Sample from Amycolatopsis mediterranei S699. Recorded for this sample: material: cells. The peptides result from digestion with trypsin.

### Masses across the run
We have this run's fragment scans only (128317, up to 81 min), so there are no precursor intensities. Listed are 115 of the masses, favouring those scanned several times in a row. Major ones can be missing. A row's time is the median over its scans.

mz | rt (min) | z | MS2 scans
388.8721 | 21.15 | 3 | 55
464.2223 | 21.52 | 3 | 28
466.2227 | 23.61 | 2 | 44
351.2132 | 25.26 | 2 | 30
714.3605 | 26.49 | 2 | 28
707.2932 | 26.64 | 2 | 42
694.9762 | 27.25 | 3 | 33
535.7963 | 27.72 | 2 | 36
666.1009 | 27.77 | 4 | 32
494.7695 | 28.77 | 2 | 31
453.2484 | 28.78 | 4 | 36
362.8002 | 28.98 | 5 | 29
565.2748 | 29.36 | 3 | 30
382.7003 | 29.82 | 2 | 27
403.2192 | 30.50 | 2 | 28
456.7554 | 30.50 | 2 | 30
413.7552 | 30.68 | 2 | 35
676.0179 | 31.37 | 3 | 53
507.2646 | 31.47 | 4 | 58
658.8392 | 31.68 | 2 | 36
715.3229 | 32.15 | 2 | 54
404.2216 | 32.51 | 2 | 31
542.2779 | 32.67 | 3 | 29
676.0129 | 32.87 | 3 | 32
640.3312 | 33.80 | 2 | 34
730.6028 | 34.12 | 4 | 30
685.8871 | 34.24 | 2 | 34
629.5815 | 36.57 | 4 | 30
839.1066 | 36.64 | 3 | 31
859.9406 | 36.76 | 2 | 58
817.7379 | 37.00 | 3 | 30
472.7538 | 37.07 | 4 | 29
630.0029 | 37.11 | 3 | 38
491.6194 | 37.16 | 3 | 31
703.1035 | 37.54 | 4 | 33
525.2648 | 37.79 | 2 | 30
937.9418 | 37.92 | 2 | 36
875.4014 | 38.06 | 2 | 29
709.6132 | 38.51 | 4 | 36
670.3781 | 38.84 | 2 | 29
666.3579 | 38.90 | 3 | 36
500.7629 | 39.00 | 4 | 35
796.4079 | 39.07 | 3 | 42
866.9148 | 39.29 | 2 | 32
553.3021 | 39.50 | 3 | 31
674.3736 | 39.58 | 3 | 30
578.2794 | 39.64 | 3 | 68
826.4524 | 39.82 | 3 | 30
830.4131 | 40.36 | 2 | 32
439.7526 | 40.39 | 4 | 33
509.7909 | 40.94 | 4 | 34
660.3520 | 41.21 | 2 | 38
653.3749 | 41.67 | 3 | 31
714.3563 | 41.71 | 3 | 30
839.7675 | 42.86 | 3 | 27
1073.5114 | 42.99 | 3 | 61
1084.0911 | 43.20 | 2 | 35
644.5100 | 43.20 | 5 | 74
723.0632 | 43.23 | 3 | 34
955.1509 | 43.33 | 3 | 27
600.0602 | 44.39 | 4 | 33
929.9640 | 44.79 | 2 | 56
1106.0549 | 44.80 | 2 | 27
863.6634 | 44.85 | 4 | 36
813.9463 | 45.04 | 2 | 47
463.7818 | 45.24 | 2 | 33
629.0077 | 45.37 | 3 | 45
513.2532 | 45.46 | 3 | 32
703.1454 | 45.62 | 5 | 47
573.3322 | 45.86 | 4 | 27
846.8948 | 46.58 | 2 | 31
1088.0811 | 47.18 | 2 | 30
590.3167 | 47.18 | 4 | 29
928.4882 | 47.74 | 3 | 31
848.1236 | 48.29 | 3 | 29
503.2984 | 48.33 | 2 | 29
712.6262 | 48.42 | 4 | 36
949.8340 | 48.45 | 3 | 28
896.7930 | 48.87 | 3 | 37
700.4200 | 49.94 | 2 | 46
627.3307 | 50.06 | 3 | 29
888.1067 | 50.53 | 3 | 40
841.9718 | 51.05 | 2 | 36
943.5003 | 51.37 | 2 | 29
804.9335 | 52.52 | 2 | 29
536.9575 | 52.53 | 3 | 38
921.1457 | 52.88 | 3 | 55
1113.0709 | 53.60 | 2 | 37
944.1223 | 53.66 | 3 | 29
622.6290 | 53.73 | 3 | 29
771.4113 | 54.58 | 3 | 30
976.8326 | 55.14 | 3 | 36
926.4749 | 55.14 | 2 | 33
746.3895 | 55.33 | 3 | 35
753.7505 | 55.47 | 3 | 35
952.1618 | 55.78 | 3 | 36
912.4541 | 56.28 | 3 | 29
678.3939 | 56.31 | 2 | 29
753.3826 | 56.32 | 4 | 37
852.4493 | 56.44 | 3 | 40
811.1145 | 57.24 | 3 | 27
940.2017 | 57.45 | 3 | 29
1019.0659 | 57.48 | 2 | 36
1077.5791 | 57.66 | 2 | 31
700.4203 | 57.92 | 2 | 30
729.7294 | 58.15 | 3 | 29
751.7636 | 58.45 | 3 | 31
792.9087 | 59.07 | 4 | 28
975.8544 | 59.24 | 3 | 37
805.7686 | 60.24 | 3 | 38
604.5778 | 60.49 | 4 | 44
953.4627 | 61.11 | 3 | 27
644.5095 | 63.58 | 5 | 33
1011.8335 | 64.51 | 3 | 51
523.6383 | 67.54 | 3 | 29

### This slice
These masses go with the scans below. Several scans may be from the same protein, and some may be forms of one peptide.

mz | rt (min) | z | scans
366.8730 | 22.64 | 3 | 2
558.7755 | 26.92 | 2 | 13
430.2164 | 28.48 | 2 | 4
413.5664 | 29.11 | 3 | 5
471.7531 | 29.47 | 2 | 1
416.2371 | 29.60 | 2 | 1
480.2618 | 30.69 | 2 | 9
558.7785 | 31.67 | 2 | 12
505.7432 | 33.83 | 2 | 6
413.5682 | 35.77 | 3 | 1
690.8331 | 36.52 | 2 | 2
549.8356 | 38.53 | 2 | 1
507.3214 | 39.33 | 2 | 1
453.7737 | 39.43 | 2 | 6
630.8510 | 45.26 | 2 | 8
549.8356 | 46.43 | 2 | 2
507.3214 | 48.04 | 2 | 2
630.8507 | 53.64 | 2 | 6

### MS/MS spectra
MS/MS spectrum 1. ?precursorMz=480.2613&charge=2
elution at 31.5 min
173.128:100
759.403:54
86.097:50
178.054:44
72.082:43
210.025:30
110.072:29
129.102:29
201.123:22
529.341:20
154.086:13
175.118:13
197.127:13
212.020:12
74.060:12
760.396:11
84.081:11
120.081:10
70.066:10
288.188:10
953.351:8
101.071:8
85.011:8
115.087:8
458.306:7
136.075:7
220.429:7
Best hit: TVDDAVALR
Confidence in the match: 98%
Annotated peaks: 72.082 -> Imm-V; 74.060 -> a1; 86.097 -> Imm-L/I; 173.128 -> a2; 175.118 -> y1; 201.123 -> b2; 458.306 -> y4; 529.341 -> y5; 759.403 -> y7

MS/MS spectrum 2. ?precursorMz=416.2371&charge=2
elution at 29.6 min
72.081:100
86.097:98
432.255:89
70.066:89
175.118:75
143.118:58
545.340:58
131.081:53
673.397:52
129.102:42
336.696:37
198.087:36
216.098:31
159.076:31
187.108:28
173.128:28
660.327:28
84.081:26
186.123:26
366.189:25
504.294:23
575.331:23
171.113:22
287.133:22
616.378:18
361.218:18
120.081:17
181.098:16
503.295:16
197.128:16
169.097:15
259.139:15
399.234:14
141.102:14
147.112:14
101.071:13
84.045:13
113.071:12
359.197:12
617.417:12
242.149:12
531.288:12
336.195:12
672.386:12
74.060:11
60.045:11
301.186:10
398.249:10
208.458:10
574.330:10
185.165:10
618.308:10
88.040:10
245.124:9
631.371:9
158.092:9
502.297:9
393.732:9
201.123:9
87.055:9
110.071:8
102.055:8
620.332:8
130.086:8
Best hit: ASGAIAVSR
Confidence in the match: 99%
Annotated peaks: 60.045 -> Imm-S; 72.081 -> Imm-V; 86.097 -> Imm-L/I; 131.081 -> a2; 143.118 -> internal AV-CO; 158.092 -> y1-NH3; 159.076 -> b2; 169.097 -> internal VS-H2O; 171.113 -> internal AV; 175.118 -> y1; 187.108 -> internal VS; 198.087 -> b3-H2O; 216.098 -> b3; 242.149 -> internal GAI; 245.124 -> y2-NH3; 259.139 -> a4; 287.133 -> b4; 361.218 -> y3; 432.255 -> y4; 545.340 -> y5; 616.378 -> y6; 673.397 -> y7

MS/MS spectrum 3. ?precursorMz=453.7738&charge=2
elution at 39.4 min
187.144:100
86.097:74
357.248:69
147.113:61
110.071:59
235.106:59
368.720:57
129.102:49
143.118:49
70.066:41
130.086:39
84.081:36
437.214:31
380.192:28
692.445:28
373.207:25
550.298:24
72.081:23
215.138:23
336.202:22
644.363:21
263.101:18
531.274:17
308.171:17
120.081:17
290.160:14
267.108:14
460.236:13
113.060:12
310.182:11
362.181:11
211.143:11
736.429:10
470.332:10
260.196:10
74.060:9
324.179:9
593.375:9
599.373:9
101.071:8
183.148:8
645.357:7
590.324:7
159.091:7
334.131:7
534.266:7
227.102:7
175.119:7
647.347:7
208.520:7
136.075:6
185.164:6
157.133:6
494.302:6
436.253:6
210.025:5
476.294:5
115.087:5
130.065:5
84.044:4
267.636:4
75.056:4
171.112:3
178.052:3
Best hit: GIHEIPLK
Confidence in the match: 99%
Annotated peaks: 70.066 -> Imm-P; 84.044 -> Imm-E-H2O; 84.081 -> Imm-K-NH3; 86.097 -> Imm-L/I; 110.071 -> Imm-H; 129.102 -> y1-H2O; 130.086 -> y1-NH3; 143.118 -> a2; 147.113 -> y1; 171.112 -> b2; 183.148 -> internal IP-CO; 211.143 -> internal IP; 260.196 -> y2; 267.108 -> internal HE; 290.160 -> b3-H2O; 308.171 -> b3; 324.179 -> b6 2+; 357.248 -> y3; 362.181 -> internal IHE-H2O; 368.720 -> y6 2+; 380.192 -> internal IHE; 437.214 -> b4; 470.332 -> y4; 550.298 -> b5; 599.373 -> y5; 647.347 -> b6; 736.429 -> y6
Probably mixed in: DFLASPEK/2 at m/z 453.73, with 263.101 -> b2; 373.207 -> y3; 460.236 -> y4; 531.274 -> y5; 644.363 -> y6

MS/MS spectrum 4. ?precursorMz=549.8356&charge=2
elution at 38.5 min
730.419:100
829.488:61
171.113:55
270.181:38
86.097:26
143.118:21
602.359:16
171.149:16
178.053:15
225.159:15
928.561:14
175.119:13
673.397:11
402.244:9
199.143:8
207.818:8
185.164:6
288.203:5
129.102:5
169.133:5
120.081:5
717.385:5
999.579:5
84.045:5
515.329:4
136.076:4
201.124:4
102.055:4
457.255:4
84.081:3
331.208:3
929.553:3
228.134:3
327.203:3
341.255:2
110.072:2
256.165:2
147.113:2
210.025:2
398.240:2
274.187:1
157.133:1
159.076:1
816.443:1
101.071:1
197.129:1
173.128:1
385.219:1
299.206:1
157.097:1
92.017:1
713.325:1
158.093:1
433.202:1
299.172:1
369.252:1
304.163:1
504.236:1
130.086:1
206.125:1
Best hit: VAVVGASLAGVR
Confidence in the match: 99%
Annotated peaks: 86.097 -> Imm-L/I; 129.102 -> internal VG-CO; 143.118 -> a2; 157.097 -> internal VG; 158.093 -> y1-NH3; 159.076 -> internal AS; 171.113 -> b2; 171.149 -> internal VV-CO; 173.128 -> internal SL-CO; 175.119 -> y1; 199.143 -> internal VV; 201.124 -> internal SL; 228.134 -> internal VGA; 256.165 -> internal VVG; 270.181 -> b3; 274.187 -> y2; 327.203 -> internal AVVG; 331.208 -> y3; 341.255 -> a4; 369.252 -> b4; 385.219 -> y4-NH3; 402.244 -> y4; 515.329 -> y5; 602.359 -> y6; 673.397 -> y7; 730.419 -> y8; 829.488 -> y9; 928.561 -> y10

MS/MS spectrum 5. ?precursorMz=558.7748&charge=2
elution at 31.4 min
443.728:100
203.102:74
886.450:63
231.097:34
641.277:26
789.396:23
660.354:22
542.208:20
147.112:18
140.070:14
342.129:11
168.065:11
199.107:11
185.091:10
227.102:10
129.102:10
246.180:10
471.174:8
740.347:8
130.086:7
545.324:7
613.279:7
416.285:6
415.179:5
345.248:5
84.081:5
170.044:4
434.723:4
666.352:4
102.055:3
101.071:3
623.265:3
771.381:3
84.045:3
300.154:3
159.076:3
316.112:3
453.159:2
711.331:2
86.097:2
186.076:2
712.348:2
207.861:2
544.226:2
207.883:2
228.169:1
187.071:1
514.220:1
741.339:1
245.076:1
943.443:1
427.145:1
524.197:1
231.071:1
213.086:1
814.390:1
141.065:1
Best hit: TEPEDEAVVK
Confidence in the match: 99%
Annotated peaks: 84.045 -> Imm-E-H2O; 84.081 -> Imm-K-NH3; 102.055 -> Imm-E; 129.102 -> y1-H2O; 130.086 -> y1-NH3; 147.112 -> y1; 199.107 -> internal EP-CO; 203.102 -> a2; 213.086 -> b2-H2O; 227.102 -> internal EP; 228.169 -> y2-H2O; 231.097 -> b2; 245.076 -> internal ED; 246.180 -> y2; 300.154 -> a3; 316.112 -> internal DEA; 342.129 -> internal PED; 345.248 -> y3; 415.179 -> internal DEAV; 416.285 -> y4; 434.723 -> y8-H2O 2+; 443.728 -> y8 2+; 471.174 -> internal EPED; 542.208 -> internal PEDEA; 545.324 -> y5; 641.277 -> internal PEDEAV; 660.354 -> y6; 771.381 -> y7-H2O; 789.396 -> y7; 886.450 -> y8

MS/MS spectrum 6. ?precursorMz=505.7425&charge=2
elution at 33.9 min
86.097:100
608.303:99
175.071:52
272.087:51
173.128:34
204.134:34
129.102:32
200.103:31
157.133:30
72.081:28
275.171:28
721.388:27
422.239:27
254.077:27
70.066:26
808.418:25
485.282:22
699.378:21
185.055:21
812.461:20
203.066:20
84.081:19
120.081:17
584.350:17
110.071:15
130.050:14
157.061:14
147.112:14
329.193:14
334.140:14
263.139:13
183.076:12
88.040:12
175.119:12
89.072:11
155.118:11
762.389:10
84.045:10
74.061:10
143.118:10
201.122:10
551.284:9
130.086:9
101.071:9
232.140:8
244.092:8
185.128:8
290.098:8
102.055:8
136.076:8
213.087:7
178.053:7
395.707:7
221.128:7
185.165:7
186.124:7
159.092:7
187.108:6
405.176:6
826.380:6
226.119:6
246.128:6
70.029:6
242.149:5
Best hit: DSSLGEFAGK
Confidence in the match: 99%
Annotated peaks: 84.045 -> Imm-E-H2O; 84.081 -> Imm-K-NH3; 86.097 -> Imm-L/I; 88.040 -> a1; 102.055 -> Imm-E; 120.081 -> Imm-F; 129.102 -> y1-H2O; 130.086 -> y1-NH3; 147.112 -> y1; 173.128 -> internal SL-CO; 175.071 -> a2; 185.055 -> b2-H2O; 186.124 -> y2-H2O; 187.108 -> y2-NH3; 201.122 -> internal SL; 203.066 -> b2; 204.134 -> y2; 272.087 -> b3-H2O; 275.171 -> y3; 290.098 -> b3; 334.140 -> internal GEF; 395.707 -> y8-H2O 2+; 405.176 -> internal GEFA; 422.239 -> y4; 551.284 -> y5; 608.303 -> y6; 721.388 -> y7; 808.418 -> y8

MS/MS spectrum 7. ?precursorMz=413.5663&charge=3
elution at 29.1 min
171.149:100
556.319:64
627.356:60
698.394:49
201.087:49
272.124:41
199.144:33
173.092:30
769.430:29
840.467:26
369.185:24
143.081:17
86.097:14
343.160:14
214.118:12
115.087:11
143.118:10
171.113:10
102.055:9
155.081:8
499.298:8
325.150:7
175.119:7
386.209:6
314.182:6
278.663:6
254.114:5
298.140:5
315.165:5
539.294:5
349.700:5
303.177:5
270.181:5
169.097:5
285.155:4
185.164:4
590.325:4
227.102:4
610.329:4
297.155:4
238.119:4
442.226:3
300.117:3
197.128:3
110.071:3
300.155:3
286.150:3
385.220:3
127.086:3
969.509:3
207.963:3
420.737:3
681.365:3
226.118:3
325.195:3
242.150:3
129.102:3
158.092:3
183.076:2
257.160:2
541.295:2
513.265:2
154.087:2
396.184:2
Best hit: GDAALLAAVNAPR
Confidence in the match: 50%
Annotated peaks: 86.097 -> Imm-L/I; 158.092 -> y1-NH3; 175.119 -> y1; 242.150 -> internal AAV; 278.663 -> y5 2+; 285.155 -> internal AVN; 314.182 -> y6 2+; 325.195 -> y3-H2O; 349.700 -> y7 2+; 539.294 -> y5-NH3; 541.295 -> b6; 556.319 -> y5; 610.329 -> y6-NH3; 627.356 -> y6; 681.365 -> y7-NH3; 698.394 -> y7

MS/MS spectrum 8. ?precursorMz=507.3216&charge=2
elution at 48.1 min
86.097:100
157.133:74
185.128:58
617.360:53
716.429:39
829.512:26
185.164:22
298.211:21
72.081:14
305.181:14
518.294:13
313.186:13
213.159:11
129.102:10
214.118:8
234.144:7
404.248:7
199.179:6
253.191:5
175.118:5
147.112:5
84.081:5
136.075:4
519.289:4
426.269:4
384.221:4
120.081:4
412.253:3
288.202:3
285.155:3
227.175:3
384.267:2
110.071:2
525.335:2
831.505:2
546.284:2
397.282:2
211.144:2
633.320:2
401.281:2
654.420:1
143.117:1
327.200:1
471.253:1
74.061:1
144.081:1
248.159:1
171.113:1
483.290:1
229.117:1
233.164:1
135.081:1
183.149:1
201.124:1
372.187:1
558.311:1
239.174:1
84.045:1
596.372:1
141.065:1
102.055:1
Best hit: ALLVVNVASK
Confidence in the match: 99%
Annotated peaks: 72.081 -> Imm-V; 84.081 -> Imm-K-NH3; 86.097 -> Imm-L/I; 129.102 -> y1-H2O; 143.117 -> internal VA-CO; 147.112 -> y1; 157.133 -> a2; 171.113 -> internal VA; 185.128 -> b2; 185.164 -> internal LV-CO; 199.179 -> internal LL-CO; 213.159 -> internal LV; 214.118 -> internal VN; 227.175 -> internal LL; 234.144 -> y2; 285.155 -> internal NVA; 298.211 -> b3; 305.181 -> y3; 313.186 -> internal VVN; 372.187 -> internal NVAS; 384.221 -> internal VNVA; 397.282 -> b4; 404.248 -> y4; 412.253 -> internal VVNV; 426.269 -> internal LVVN; 518.294 -> y5; 617.360 -> y6; 716.429 -> y7; 829.512 -> y8

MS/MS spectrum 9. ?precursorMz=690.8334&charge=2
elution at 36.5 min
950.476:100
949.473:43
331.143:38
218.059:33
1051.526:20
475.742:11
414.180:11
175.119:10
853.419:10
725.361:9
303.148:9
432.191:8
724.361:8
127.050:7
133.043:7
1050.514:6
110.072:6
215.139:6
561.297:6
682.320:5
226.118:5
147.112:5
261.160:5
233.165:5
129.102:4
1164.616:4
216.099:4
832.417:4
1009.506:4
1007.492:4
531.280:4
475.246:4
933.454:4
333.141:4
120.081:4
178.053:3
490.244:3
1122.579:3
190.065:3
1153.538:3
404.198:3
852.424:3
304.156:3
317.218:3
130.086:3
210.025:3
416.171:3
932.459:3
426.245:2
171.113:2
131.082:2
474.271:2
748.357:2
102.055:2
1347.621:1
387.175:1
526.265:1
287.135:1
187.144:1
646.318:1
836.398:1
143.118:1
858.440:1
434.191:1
Best hit: C[Carbamidomethyl]GLTPQYSGLER
Confidence in the match: 99%
Annotated peaks: 102.055 -> Imm-E; 133.043 -> a1; 143.118 -> internal GL-CO; 171.113 -> internal GL; 175.119 -> y1; 187.144 -> internal LT-CO; 190.065 -> a2; 215.139 -> internal LT; 218.059 -> b2; 226.118 -> internal PQ; 287.135 -> y2-NH3; 303.148 -> a3; 331.143 -> b3; 404.198 -> a4; 414.180 -> b4-H2O; 432.191 -> b4; 474.271 -> y4; 475.246 -> y8 2+; 561.297 -> y5; 646.318 -> internal PQYSGL; 682.320 -> precursor-NH3 2+; 724.361 -> y6; 852.424 -> y7; 932.459 -> y8-NH3; 949.473 -> y8; 1050.514 -> y9

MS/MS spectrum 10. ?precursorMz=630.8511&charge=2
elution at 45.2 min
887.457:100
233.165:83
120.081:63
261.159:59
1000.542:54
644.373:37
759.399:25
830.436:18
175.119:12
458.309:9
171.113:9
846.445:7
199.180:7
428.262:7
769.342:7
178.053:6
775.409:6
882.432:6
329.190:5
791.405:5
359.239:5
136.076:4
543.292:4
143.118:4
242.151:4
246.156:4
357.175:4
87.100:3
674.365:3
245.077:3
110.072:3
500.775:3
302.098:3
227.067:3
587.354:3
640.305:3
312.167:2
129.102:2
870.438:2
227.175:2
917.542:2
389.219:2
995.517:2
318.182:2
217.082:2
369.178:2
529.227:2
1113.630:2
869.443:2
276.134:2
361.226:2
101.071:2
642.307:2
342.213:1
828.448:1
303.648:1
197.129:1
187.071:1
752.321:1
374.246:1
Best hit: FLIGADGEVLAR
Confidence in the match: 99%
Annotated peaks: 120.081 -> Imm-F; 143.118 -> internal IG-CO; 171.113 -> internal IG; 175.119 -> y1; 187.071 -> internal AD; 199.180 -> internal LI-CO; 227.175 -> internal LI; 233.165 -> a2; 242.151 -> internal IGA; 246.156 -> y2; 261.159 -> b2; 302.098 -> internal DGE; 342.213 -> y3-NH3; 357.175 -> internal IGAD; 359.239 -> y3; 374.246 -> b3; 458.309 -> y4; 500.775 -> y10 2+; 587.354 -> y5; 644.373 -> y6; 759.399 -> y7; 830.436 -> y8; 869.443 -> y9-H2O; 870.438 -> y9-NH3; 887.457 -> y9; 1000.542 -> y10; 1113.630 -> y11

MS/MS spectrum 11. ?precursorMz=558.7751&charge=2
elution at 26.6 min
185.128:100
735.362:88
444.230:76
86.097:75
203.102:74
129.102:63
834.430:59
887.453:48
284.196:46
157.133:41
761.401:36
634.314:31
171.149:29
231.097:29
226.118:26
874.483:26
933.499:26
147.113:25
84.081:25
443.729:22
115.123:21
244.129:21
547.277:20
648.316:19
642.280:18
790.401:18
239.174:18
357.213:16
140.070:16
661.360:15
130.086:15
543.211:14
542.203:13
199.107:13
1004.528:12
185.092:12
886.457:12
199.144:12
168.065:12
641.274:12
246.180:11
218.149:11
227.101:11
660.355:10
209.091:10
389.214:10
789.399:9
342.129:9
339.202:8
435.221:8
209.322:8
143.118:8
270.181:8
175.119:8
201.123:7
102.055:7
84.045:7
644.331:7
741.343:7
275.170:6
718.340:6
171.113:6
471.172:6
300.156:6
The same precursor as scan 5, but 5 min earlier. The peaks in common include that scan's b2, y1, y2, y6, y7, y8 and y8 2+.
Best hit: TEPEDEAVVK
Confidence in the match: 99%
Annotated peaks: 84.045 -> Imm-E-H2O; 84.081 -> Imm-K-NH3; 102.055 -> Imm-E; 129.102 -> y1-H2O; 130.086 -> y1-NH3; 147.113 -> y1; 203.102 -> a2; 231.097 -> b2; 246.180 -> y2; 300.156 -> a3; 443.729 -> y8 2+; 660.355 -> y6; 789.399 -> y7; 886.457 -> y8
Probably mixed in: IAVVTSSANGAK/2 at m/z 559.31, with 185.128 -> b2; 218.149 -> y2; 275.170 -> y3; 284.196 -> b3; 389.214 -> y4; 634.314 -> y7; 735.362 -> y8; 834.430 -> y9; 933.499 -> y10

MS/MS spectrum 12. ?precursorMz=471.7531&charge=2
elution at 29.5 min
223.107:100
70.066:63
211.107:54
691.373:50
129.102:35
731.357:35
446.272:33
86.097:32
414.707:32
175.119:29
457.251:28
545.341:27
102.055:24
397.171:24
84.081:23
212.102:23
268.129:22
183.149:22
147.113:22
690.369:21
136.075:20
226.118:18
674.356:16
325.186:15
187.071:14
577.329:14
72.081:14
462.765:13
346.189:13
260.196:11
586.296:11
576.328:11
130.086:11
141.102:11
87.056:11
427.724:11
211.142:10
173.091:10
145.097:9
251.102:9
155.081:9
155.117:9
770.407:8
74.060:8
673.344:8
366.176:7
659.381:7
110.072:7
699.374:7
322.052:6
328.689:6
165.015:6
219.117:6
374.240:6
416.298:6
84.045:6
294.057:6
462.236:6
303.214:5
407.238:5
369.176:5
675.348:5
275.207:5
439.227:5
Best hit: ATALEPANR
Confidence in the match: 99%
Annotated peaks: 70.066 -> Imm-P; 74.060 -> Imm-T; 84.045 -> Imm-E-H2O; 86.097 -> Imm-L/I; 87.056 -> Imm-N; 102.055 -> Imm-E; 145.097 -> a2; 155.081 -> b2-H2O; 173.091 -> b2; 175.119 -> y1; 226.118 -> b3-H2O; 427.724 -> y8-NH3 2+; 457.251 -> y4; 586.296 -> y5; 699.374 -> y6; 770.407 -> y7

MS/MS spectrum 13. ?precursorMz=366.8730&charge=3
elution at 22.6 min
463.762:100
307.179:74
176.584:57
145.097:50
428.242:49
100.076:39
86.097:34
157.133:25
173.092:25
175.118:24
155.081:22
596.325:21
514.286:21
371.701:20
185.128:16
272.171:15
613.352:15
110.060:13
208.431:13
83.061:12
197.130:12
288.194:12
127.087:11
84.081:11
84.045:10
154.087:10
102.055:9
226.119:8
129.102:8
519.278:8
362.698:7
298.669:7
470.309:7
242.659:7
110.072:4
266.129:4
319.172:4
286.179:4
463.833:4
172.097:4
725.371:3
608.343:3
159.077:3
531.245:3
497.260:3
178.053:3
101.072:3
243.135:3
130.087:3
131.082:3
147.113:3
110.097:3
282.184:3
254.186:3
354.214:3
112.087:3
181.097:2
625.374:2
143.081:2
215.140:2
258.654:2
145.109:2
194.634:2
Against scan 12, this peptide measures about 156.11 Da heavier. Recurring here: scan 12's b2 and y1. Moved by the same mass: that scan's y4 to 613.352 (y5 here).
Best hit: ATALEPANRR
Confidence in the match: 99%
Annotated peaks: 84.045 -> Imm-E-H2O; 86.097 -> Imm-L/I; 102.055 -> Imm-E; 112.087 -> Imm-R-NH3; 145.097 -> a2; 155.081 -> b2-H2O; 157.133 -> internal AL-CO; 173.092 -> b2; 175.118 -> y1; 185.128 -> internal AL; 215.140 -> internal LE-CO; 226.119 -> b3-H2O; 243.135 -> internal LE; 258.654 -> y4 2+; 298.669 -> y5-NH3 2+; 307.179 -> y5 2+; 362.698 -> y6-H2O 2+; 371.701 -> y6 2+; 428.242 -> y7 2+; 463.762 -> y8 2+; 514.286 -> y9 2+; 596.325 -> y5-NH3; 613.352 -> y5; 725.371 -> y6-NH3

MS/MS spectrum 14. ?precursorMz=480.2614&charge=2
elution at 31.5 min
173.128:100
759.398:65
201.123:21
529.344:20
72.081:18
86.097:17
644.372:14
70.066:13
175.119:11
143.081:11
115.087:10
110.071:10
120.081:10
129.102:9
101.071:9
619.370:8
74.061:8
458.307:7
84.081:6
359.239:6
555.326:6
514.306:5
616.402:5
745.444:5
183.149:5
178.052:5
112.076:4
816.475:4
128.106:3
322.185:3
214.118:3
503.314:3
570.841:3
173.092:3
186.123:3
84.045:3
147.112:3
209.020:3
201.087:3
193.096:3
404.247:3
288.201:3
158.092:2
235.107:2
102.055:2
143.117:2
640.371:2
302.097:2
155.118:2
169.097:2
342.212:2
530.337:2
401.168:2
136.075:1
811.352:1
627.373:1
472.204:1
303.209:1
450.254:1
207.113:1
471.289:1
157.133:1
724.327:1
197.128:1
Same precursor as scan 1 and at about the same time. The peaks in common include scan 1's b2, y1, y4, y5 and y7.
Best hit: TVDDAVALR
Confidence in the match: 99%
Annotated peaks: 72.081 -> Imm-V; 74.061 -> a1; 86.097 -> Imm-L/I; 158.092 -> y1-NH3; 173.128 -> a2; 175.119 -> y1; 201.123 -> b2; 288.201 -> y2; 302.097 -> internal DDA; 342.212 -> y3-NH3; 359.239 -> y3; 401.168 -> internal VDDA; 458.307 -> y4; 529.344 -> y5; 644.372 -> y6; 759.398 -> y7
Probably mixed in: AAAELVTGVK/2 at m/z 479.78, with 143.081 -> b2; 147.112 -> y1; 214.118 -> b3; 404.247 -> y4; 503.314 -> y5; 616.402 -> y6; 745.444 -> y7

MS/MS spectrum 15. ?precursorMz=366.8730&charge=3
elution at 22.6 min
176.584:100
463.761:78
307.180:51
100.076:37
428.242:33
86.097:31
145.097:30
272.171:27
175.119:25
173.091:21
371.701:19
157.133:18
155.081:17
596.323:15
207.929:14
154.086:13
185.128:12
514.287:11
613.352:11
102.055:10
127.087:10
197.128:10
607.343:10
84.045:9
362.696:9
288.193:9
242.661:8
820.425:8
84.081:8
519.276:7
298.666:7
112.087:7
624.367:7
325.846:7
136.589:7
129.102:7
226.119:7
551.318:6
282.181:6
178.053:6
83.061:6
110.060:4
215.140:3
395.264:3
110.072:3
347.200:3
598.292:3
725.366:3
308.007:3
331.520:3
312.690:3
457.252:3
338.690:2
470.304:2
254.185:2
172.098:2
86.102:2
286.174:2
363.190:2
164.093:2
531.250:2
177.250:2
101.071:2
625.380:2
The same precursor as scan 13 and at about the same time. Shared peaks include scan 13's b2, y1, y5, y5 2+, y6 2+, y7 2+, y8 2+ and y9 2+.
Best hit: ATALEPANRR
Confidence in the match: 99%
Annotated peaks: 84.045 -> Imm-E-H2O; 86.097 -> Imm-L/I; 102.055 -> Imm-E; 112.087 -> Imm-R-NH3; 145.097 -> a2; 155.081 -> b2-H2O; 157.133 -> internal AL-CO; 173.091 -> b2; 175.119 -> y1; 185.128 -> internal AL; 226.119 -> b3-H2O; 286.174 -> internal TAL; 298.666 -> y5-NH3 2+; 307.180 -> y5 2+; 362.696 -> y6-H2O 2+; 363.190 -> y6-NH3 2+; 371.701 -> y6 2+; 428.242 -> y7 2+; 463.761 -> y8 2+; 514.287 -> y9 2+; 596.323 -> y5-NH3; 613.352 -> y5; 725.366 -> y6-NH3

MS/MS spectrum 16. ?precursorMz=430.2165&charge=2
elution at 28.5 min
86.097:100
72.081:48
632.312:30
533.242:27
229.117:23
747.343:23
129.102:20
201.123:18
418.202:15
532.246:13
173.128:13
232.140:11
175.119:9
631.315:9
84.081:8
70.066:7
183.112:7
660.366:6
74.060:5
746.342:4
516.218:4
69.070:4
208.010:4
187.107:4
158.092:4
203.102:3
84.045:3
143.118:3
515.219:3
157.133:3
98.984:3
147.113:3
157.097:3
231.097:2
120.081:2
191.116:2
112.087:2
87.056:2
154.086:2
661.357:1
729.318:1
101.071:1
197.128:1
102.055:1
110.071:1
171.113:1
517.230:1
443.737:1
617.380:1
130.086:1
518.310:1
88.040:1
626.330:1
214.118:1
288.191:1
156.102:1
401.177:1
Best hit: IDVNGEGR
Confidence in the match: 99%
Annotated peaks: 72.081 -> Imm-V; 84.045 -> Imm-E-H2O; 86.097 -> Imm-L/I; 87.056 -> Imm-N; 88.040 -> Imm-D; 102.055 -> Imm-E; 112.087 -> Imm-R-NH3; 158.092 -> y1-NH3; 175.119 -> y1; 201.123 -> a2; 214.118 -> internal VN; 229.117 -> b2; 232.140 -> y2; 401.177 -> y4-NH3; 418.202 -> y4; 515.219 -> y5-NH3; 532.246 -> y5; 631.315 -> y6; 729.318 -> y7-NH3; 746.342 -> y7

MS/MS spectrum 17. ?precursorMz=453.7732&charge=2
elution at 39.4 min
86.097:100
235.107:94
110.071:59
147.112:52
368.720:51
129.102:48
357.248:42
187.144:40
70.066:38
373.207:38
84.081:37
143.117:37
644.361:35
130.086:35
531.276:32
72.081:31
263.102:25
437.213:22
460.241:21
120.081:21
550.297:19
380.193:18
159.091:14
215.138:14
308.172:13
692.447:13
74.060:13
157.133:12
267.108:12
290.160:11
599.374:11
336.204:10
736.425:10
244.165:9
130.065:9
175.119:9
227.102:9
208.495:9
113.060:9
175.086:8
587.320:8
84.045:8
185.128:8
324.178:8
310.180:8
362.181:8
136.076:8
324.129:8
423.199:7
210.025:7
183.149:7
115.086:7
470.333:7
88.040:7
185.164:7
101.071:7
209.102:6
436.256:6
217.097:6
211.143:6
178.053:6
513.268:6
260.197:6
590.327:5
The same precursor as scan 3 and at about the same time. The peaks in common include scan 3's b5, b6 2+, y1, y2, y3, y4, y5 and y6 2+.
Best hit: GIHEIPLK
Confidence in the match: 99%
Annotated peaks: 70.066 -> Imm-P; 84.045 -> Imm-E-H2O; 84.081 -> Imm-K-NH3; 86.097 -> Imm-L/I; 110.071 -> Imm-H; 129.102 -> y1-H2O; 130.086 -> y1-NH3; 143.117 -> a2; 147.112 -> y1; 183.149 -> internal IP-CO; 211.143 -> internal IP; 260.197 -> y2; 267.108 -> internal HE; 290.160 -> b3-H2O; 308.172 -> b3; 324.178 -> b6 2+; 357.248 -> y3; 362.181 -> internal IHE-H2O; 368.720 -> y6 2+; 380.193 -> internal IHE; 437.213 -> b4; 470.333 -> y4; 550.297 -> b5; 599.374 -> y5
Probably mixed in: DFLASPEK/2 at m/z 453.73, with 263.102 -> b2; 373.207 -> y3; 460.241 -> y4; 531.276 -> y5; 644.361 -> y6

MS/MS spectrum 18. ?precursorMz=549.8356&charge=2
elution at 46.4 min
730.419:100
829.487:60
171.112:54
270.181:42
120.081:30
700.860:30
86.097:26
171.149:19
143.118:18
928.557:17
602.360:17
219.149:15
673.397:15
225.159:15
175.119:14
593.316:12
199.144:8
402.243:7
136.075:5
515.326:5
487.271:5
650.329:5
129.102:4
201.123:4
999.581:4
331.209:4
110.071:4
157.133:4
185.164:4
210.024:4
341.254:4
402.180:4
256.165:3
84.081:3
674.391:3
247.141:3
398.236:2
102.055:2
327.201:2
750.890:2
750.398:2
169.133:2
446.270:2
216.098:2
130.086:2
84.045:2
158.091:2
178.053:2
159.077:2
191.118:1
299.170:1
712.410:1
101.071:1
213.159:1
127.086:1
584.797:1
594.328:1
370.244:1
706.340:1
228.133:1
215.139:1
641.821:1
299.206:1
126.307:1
Same precursor as scan 4, but 8 min later. Shared peaks include that scan's y3, y4, y5, y6, y7, y8, y9 and y10.
Best hit: VAVVGASLAGVR
Confidence in the match: 99%
Annotated peaks: 86.097 -> Imm-L/I; 143.118 -> a2; 158.091 -> y1-NH3; 159.077 -> internal AS; 171.112 -> b2; 171.149 -> internal VV-CO; 175.119 -> y1; 199.144 -> internal VV; 201.123 -> internal SL; 216.098 -> internal GAS; 228.133 -> internal VGA; 256.165 -> internal VVG; 270.181 -> b3; 327.201 -> internal AVVG; 331.209 -> y3; 402.243 -> y4; 515.326 -> y5; 602.360 -> y6; 673.397 -> y7; 712.410 -> y8-H2O; 730.419 -> y8; 829.487 -> y9; 928.557 -> y10

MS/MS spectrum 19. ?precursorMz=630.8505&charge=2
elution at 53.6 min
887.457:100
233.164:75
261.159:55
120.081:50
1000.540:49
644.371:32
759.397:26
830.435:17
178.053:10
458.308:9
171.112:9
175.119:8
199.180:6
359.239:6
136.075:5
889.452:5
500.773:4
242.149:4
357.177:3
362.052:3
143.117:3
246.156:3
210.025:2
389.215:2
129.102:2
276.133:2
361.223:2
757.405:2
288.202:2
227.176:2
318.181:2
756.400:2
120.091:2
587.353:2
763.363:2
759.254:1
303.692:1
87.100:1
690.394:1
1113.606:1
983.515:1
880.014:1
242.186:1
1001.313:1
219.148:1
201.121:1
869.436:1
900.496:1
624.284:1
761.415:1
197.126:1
The same precursor as scan 10, but 8 min later. The peaks in common include that scan's y4, y5, y6, y7, y8, y9, y10 and y10 2+.
Best hit: FLIGADGEVLAR
Confidence in the match: 99%
Annotated peaks: 120.081 -> Imm-F; 143.117 -> internal IG-CO; 171.112 -> internal IG; 175.119 -> y1; 199.180 -> internal LI-CO; 227.176 -> internal LI; 233.164 -> a2; 242.149 -> internal IGA; 246.156 -> y2; 261.159 -> b2; 357.177 -> internal IGAD; 359.239 -> y3; 458.308 -> y4; 500.773 -> y10 2+; 587.353 -> y5; 644.371 -> y6; 759.397 -> y7; 830.435 -> y8; 887.457 -> y9; 983.515 -> y10-NH3; 1000.540 -> y10

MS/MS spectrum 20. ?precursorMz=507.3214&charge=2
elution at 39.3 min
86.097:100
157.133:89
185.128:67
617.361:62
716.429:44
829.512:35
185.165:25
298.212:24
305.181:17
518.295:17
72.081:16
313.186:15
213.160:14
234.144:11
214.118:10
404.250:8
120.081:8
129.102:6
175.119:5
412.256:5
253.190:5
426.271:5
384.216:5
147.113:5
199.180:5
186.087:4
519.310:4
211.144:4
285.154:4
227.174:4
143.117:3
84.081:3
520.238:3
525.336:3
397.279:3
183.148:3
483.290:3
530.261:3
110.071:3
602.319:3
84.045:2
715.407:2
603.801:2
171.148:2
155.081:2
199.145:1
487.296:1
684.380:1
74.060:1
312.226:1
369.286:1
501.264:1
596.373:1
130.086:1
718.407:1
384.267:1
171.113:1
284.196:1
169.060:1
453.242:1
Same precursor as scan 8, but 9 min earlier. Shared peaks include scan 8's y1, y2, y3, y4, y5, y6, y7 and y8.
Best hit: ALLVVNVASK
Confidence in the match: 99%
Annotated peaks: 72.081 -> Imm-V; 84.081 -> Imm-K-NH3; 86.097 -> Imm-L/I; 129.102 -> y1-H2O; 130.086 -> y1-NH3; 143.117 -> internal VA-CO; 147.113 -> y1; 157.133 -> a2; 171.113 -> internal VA; 171.148 -> internal VV-CO; 185.128 -> b2; 185.165 -> internal LV-CO; 199.145 -> internal VV; 199.180 -> internal LL-CO; 213.160 -> internal LV; 214.118 -> internal VN; 227.174 -> internal LL; 234.144 -> y2; 285.154 -> internal NVA; 298.212 -> b3; 305.181 -> y3; 312.226 -> internal LVV; 313.186 -> internal VVN; 369.286 -> a4; 397.279 -> b4; 404.250 -> y4; 412.256 -> internal VVNV; 426.271 -> internal LVVN; 501.264 -> y5-NH3; 518.295 -> y5; 617.361 -> y6; 716.429 -> y7; 829.512 -> y8

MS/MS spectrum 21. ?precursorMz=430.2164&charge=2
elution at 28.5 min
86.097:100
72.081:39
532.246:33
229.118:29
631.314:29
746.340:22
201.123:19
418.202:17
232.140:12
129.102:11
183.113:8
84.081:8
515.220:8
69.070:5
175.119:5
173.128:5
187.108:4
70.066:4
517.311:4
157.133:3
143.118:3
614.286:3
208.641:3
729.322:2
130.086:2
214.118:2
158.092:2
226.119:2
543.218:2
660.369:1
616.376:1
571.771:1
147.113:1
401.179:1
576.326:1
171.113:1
Same precursor as scan 16 and at about the same time. The peaks in common include scan 16's b2, y1, y2, y4, y5, y6 and y7.
Best hit: IDVNGEGR
Confidence in the match: 99%
Annotated peaks: 72.081 -> Imm-V; 86.097 -> Imm-L/I; 158.092 -> y1-NH3; 175.119 -> y1; 201.123 -> a2; 214.118 -> internal VN; 229.118 -> b2; 232.140 -> y2; 401.179 -> y4-NH3; 418.202 -> y4; 515.220 -> y5-NH3; 532.246 -> y5; 614.286 -> y6-NH3; 631.314 -> y6; 746.340 -> y7

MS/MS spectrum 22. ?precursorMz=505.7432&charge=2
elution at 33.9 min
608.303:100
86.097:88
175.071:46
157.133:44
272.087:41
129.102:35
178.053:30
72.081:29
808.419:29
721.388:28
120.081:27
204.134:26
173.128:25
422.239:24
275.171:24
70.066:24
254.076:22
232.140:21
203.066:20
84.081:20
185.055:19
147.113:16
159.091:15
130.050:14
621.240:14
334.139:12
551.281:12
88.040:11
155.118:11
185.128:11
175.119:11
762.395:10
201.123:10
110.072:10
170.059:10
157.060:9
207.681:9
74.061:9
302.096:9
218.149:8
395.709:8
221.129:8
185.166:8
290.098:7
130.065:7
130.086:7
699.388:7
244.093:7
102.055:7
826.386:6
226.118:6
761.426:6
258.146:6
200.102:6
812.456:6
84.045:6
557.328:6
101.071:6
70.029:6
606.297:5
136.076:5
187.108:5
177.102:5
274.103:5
Same precursor as scan 6 and at about the same time. Shared peaks include scan 6's y1, y2, y3, y4, y5, y6, y7 and y8.
Best hit: DSSLGEFAGK
Confidence in the match: 99%
Annotated peaks: 84.045 -> Imm-E-H2O; 84.081 -> Imm-K-NH3; 86.097 -> Imm-L/I; 88.040 -> a1; 102.055 -> Imm-E; 120.081 -> Imm-F; 129.102 -> y1-H2O; 130.086 -> y1-NH3; 147.113 -> y1; 173.128 -> internal SL-CO; 175.071 -> a2; 185.055 -> b2-H2O; 187.108 -> y2-NH3; 201.123 -> internal SL; 203.066 -> b2; 204.134 -> y2; 258.146 -> y3-NH3; 272.087 -> b3-H2O; 275.171 -> y3; 290.098 -> b3; 334.139 -> internal GEF; 395.709 -> y8-H2O 2+; 422.239 -> y4; 551.281 -> y5; 608.303 -> y6; 721.388 -> y7; 808.419 -> y8

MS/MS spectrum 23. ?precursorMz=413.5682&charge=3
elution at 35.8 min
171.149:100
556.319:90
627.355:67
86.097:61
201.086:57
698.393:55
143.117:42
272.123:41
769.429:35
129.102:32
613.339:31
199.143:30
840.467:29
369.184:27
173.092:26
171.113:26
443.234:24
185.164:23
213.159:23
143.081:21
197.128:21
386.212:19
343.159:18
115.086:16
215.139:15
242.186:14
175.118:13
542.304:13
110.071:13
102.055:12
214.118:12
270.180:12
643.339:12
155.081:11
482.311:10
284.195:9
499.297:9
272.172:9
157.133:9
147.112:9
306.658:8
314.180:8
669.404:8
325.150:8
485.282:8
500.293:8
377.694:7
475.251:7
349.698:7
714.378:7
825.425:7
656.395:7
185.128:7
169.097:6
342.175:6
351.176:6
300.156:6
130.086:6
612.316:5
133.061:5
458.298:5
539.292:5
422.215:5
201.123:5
Best hit: GDAALLAAVNAPR
Confidence in the match: 55%
Annotated peaks: 86.097 -> Imm-L/I; 175.118 -> y1; 272.172 -> y2; 314.180 -> y6 2+; 349.698 -> y7 2+; 539.292 -> y5-NH3; 556.319 -> y5; 627.355 -> y6; 698.393 -> y7

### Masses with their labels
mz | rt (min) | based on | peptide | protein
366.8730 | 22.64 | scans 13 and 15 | ATALEPANRR | Ferredoxin--NAD+ reductase (A0A9R0UCP0)
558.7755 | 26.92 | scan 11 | TEPEDEAVVK | Glutathione peroxidase (A0A9R0NT89)
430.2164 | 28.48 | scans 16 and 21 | IDVNGEGR | Glutathione peroxidase (A0A9R0NT89)
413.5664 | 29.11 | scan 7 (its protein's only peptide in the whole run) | GDAALLAAVNAPR (uncertain) | Helicase (A0A9R0P7B4), if the peptide is right (rests on one peptide)
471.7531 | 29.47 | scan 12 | ATALEPANR | Ferredoxin--NAD+ reductase (A0A9R0UCP0)
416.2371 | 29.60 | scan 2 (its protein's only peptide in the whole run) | ASGAIAVSR | Uncharacterized protein (A0A9R0P403) (rests on one peptide)
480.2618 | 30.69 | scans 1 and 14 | TVDDAVALR | Ferredoxin--NAD+ reductase (A0A9R0UCP0)
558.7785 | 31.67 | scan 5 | TEPEDEAVVK | Glutathione peroxidase (A0A9R0NT89)
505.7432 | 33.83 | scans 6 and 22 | DSSLGEFAGK | Glutathione peroxidase (A0A9R0NT89)
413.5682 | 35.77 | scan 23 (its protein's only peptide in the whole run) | GDAALLAAVNAPR (uncertain) | Helicase (A0A9R0P7B4), if the peptide is right (rests on one peptide)
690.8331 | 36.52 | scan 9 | C[Carbamidomethyl]GLTPQYSGLER | Glutathione peroxidase (A0A9R0NT89)
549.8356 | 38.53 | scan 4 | VAVVGASLAGVR | Ferredoxin--NAD+ reductase (A0A9R0UCP0)
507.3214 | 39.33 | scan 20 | ALLVVNVASK | Glutathione peroxidase (A0A9R0NT89)
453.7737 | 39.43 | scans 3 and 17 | GIHEIPLK | Glutathione peroxidase (A0A9R0NT89)
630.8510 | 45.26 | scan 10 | FLIGADGEVLAR | Glutathione peroxidase (A0A9R0NT89)
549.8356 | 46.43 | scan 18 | VAVVGASLAGVR | Ferredoxin--NAD+ reductase (A0A9R0UCP0)
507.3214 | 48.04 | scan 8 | ALLVVNVASK | Glutathione peroxidase (A0A9R0NT89)
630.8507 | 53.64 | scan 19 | FLIGADGEVLAR | Glutathione peroxidase (A0A9R0NT89)

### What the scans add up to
- Scans 1, 4, 12, 13, 14, 15 and 18: 4 peptides of Ferredoxin--NAD+ reductase (RAM_38860, A0A9R0UCP0). These scans cover residues 4-15, 80-89 and 125-133 of its 377 residues.
- Scans 3, 5, 6, 8, 9, 10, 11, 16, 17, 19, 20, 21 and 22: 7 peptides of Glutathione peroxidase (RAM_08375, A0A9R0NT89). These scans cover residues 2-9, 15-46, 95-102, 129-140 and 145-154 of its 162 residues.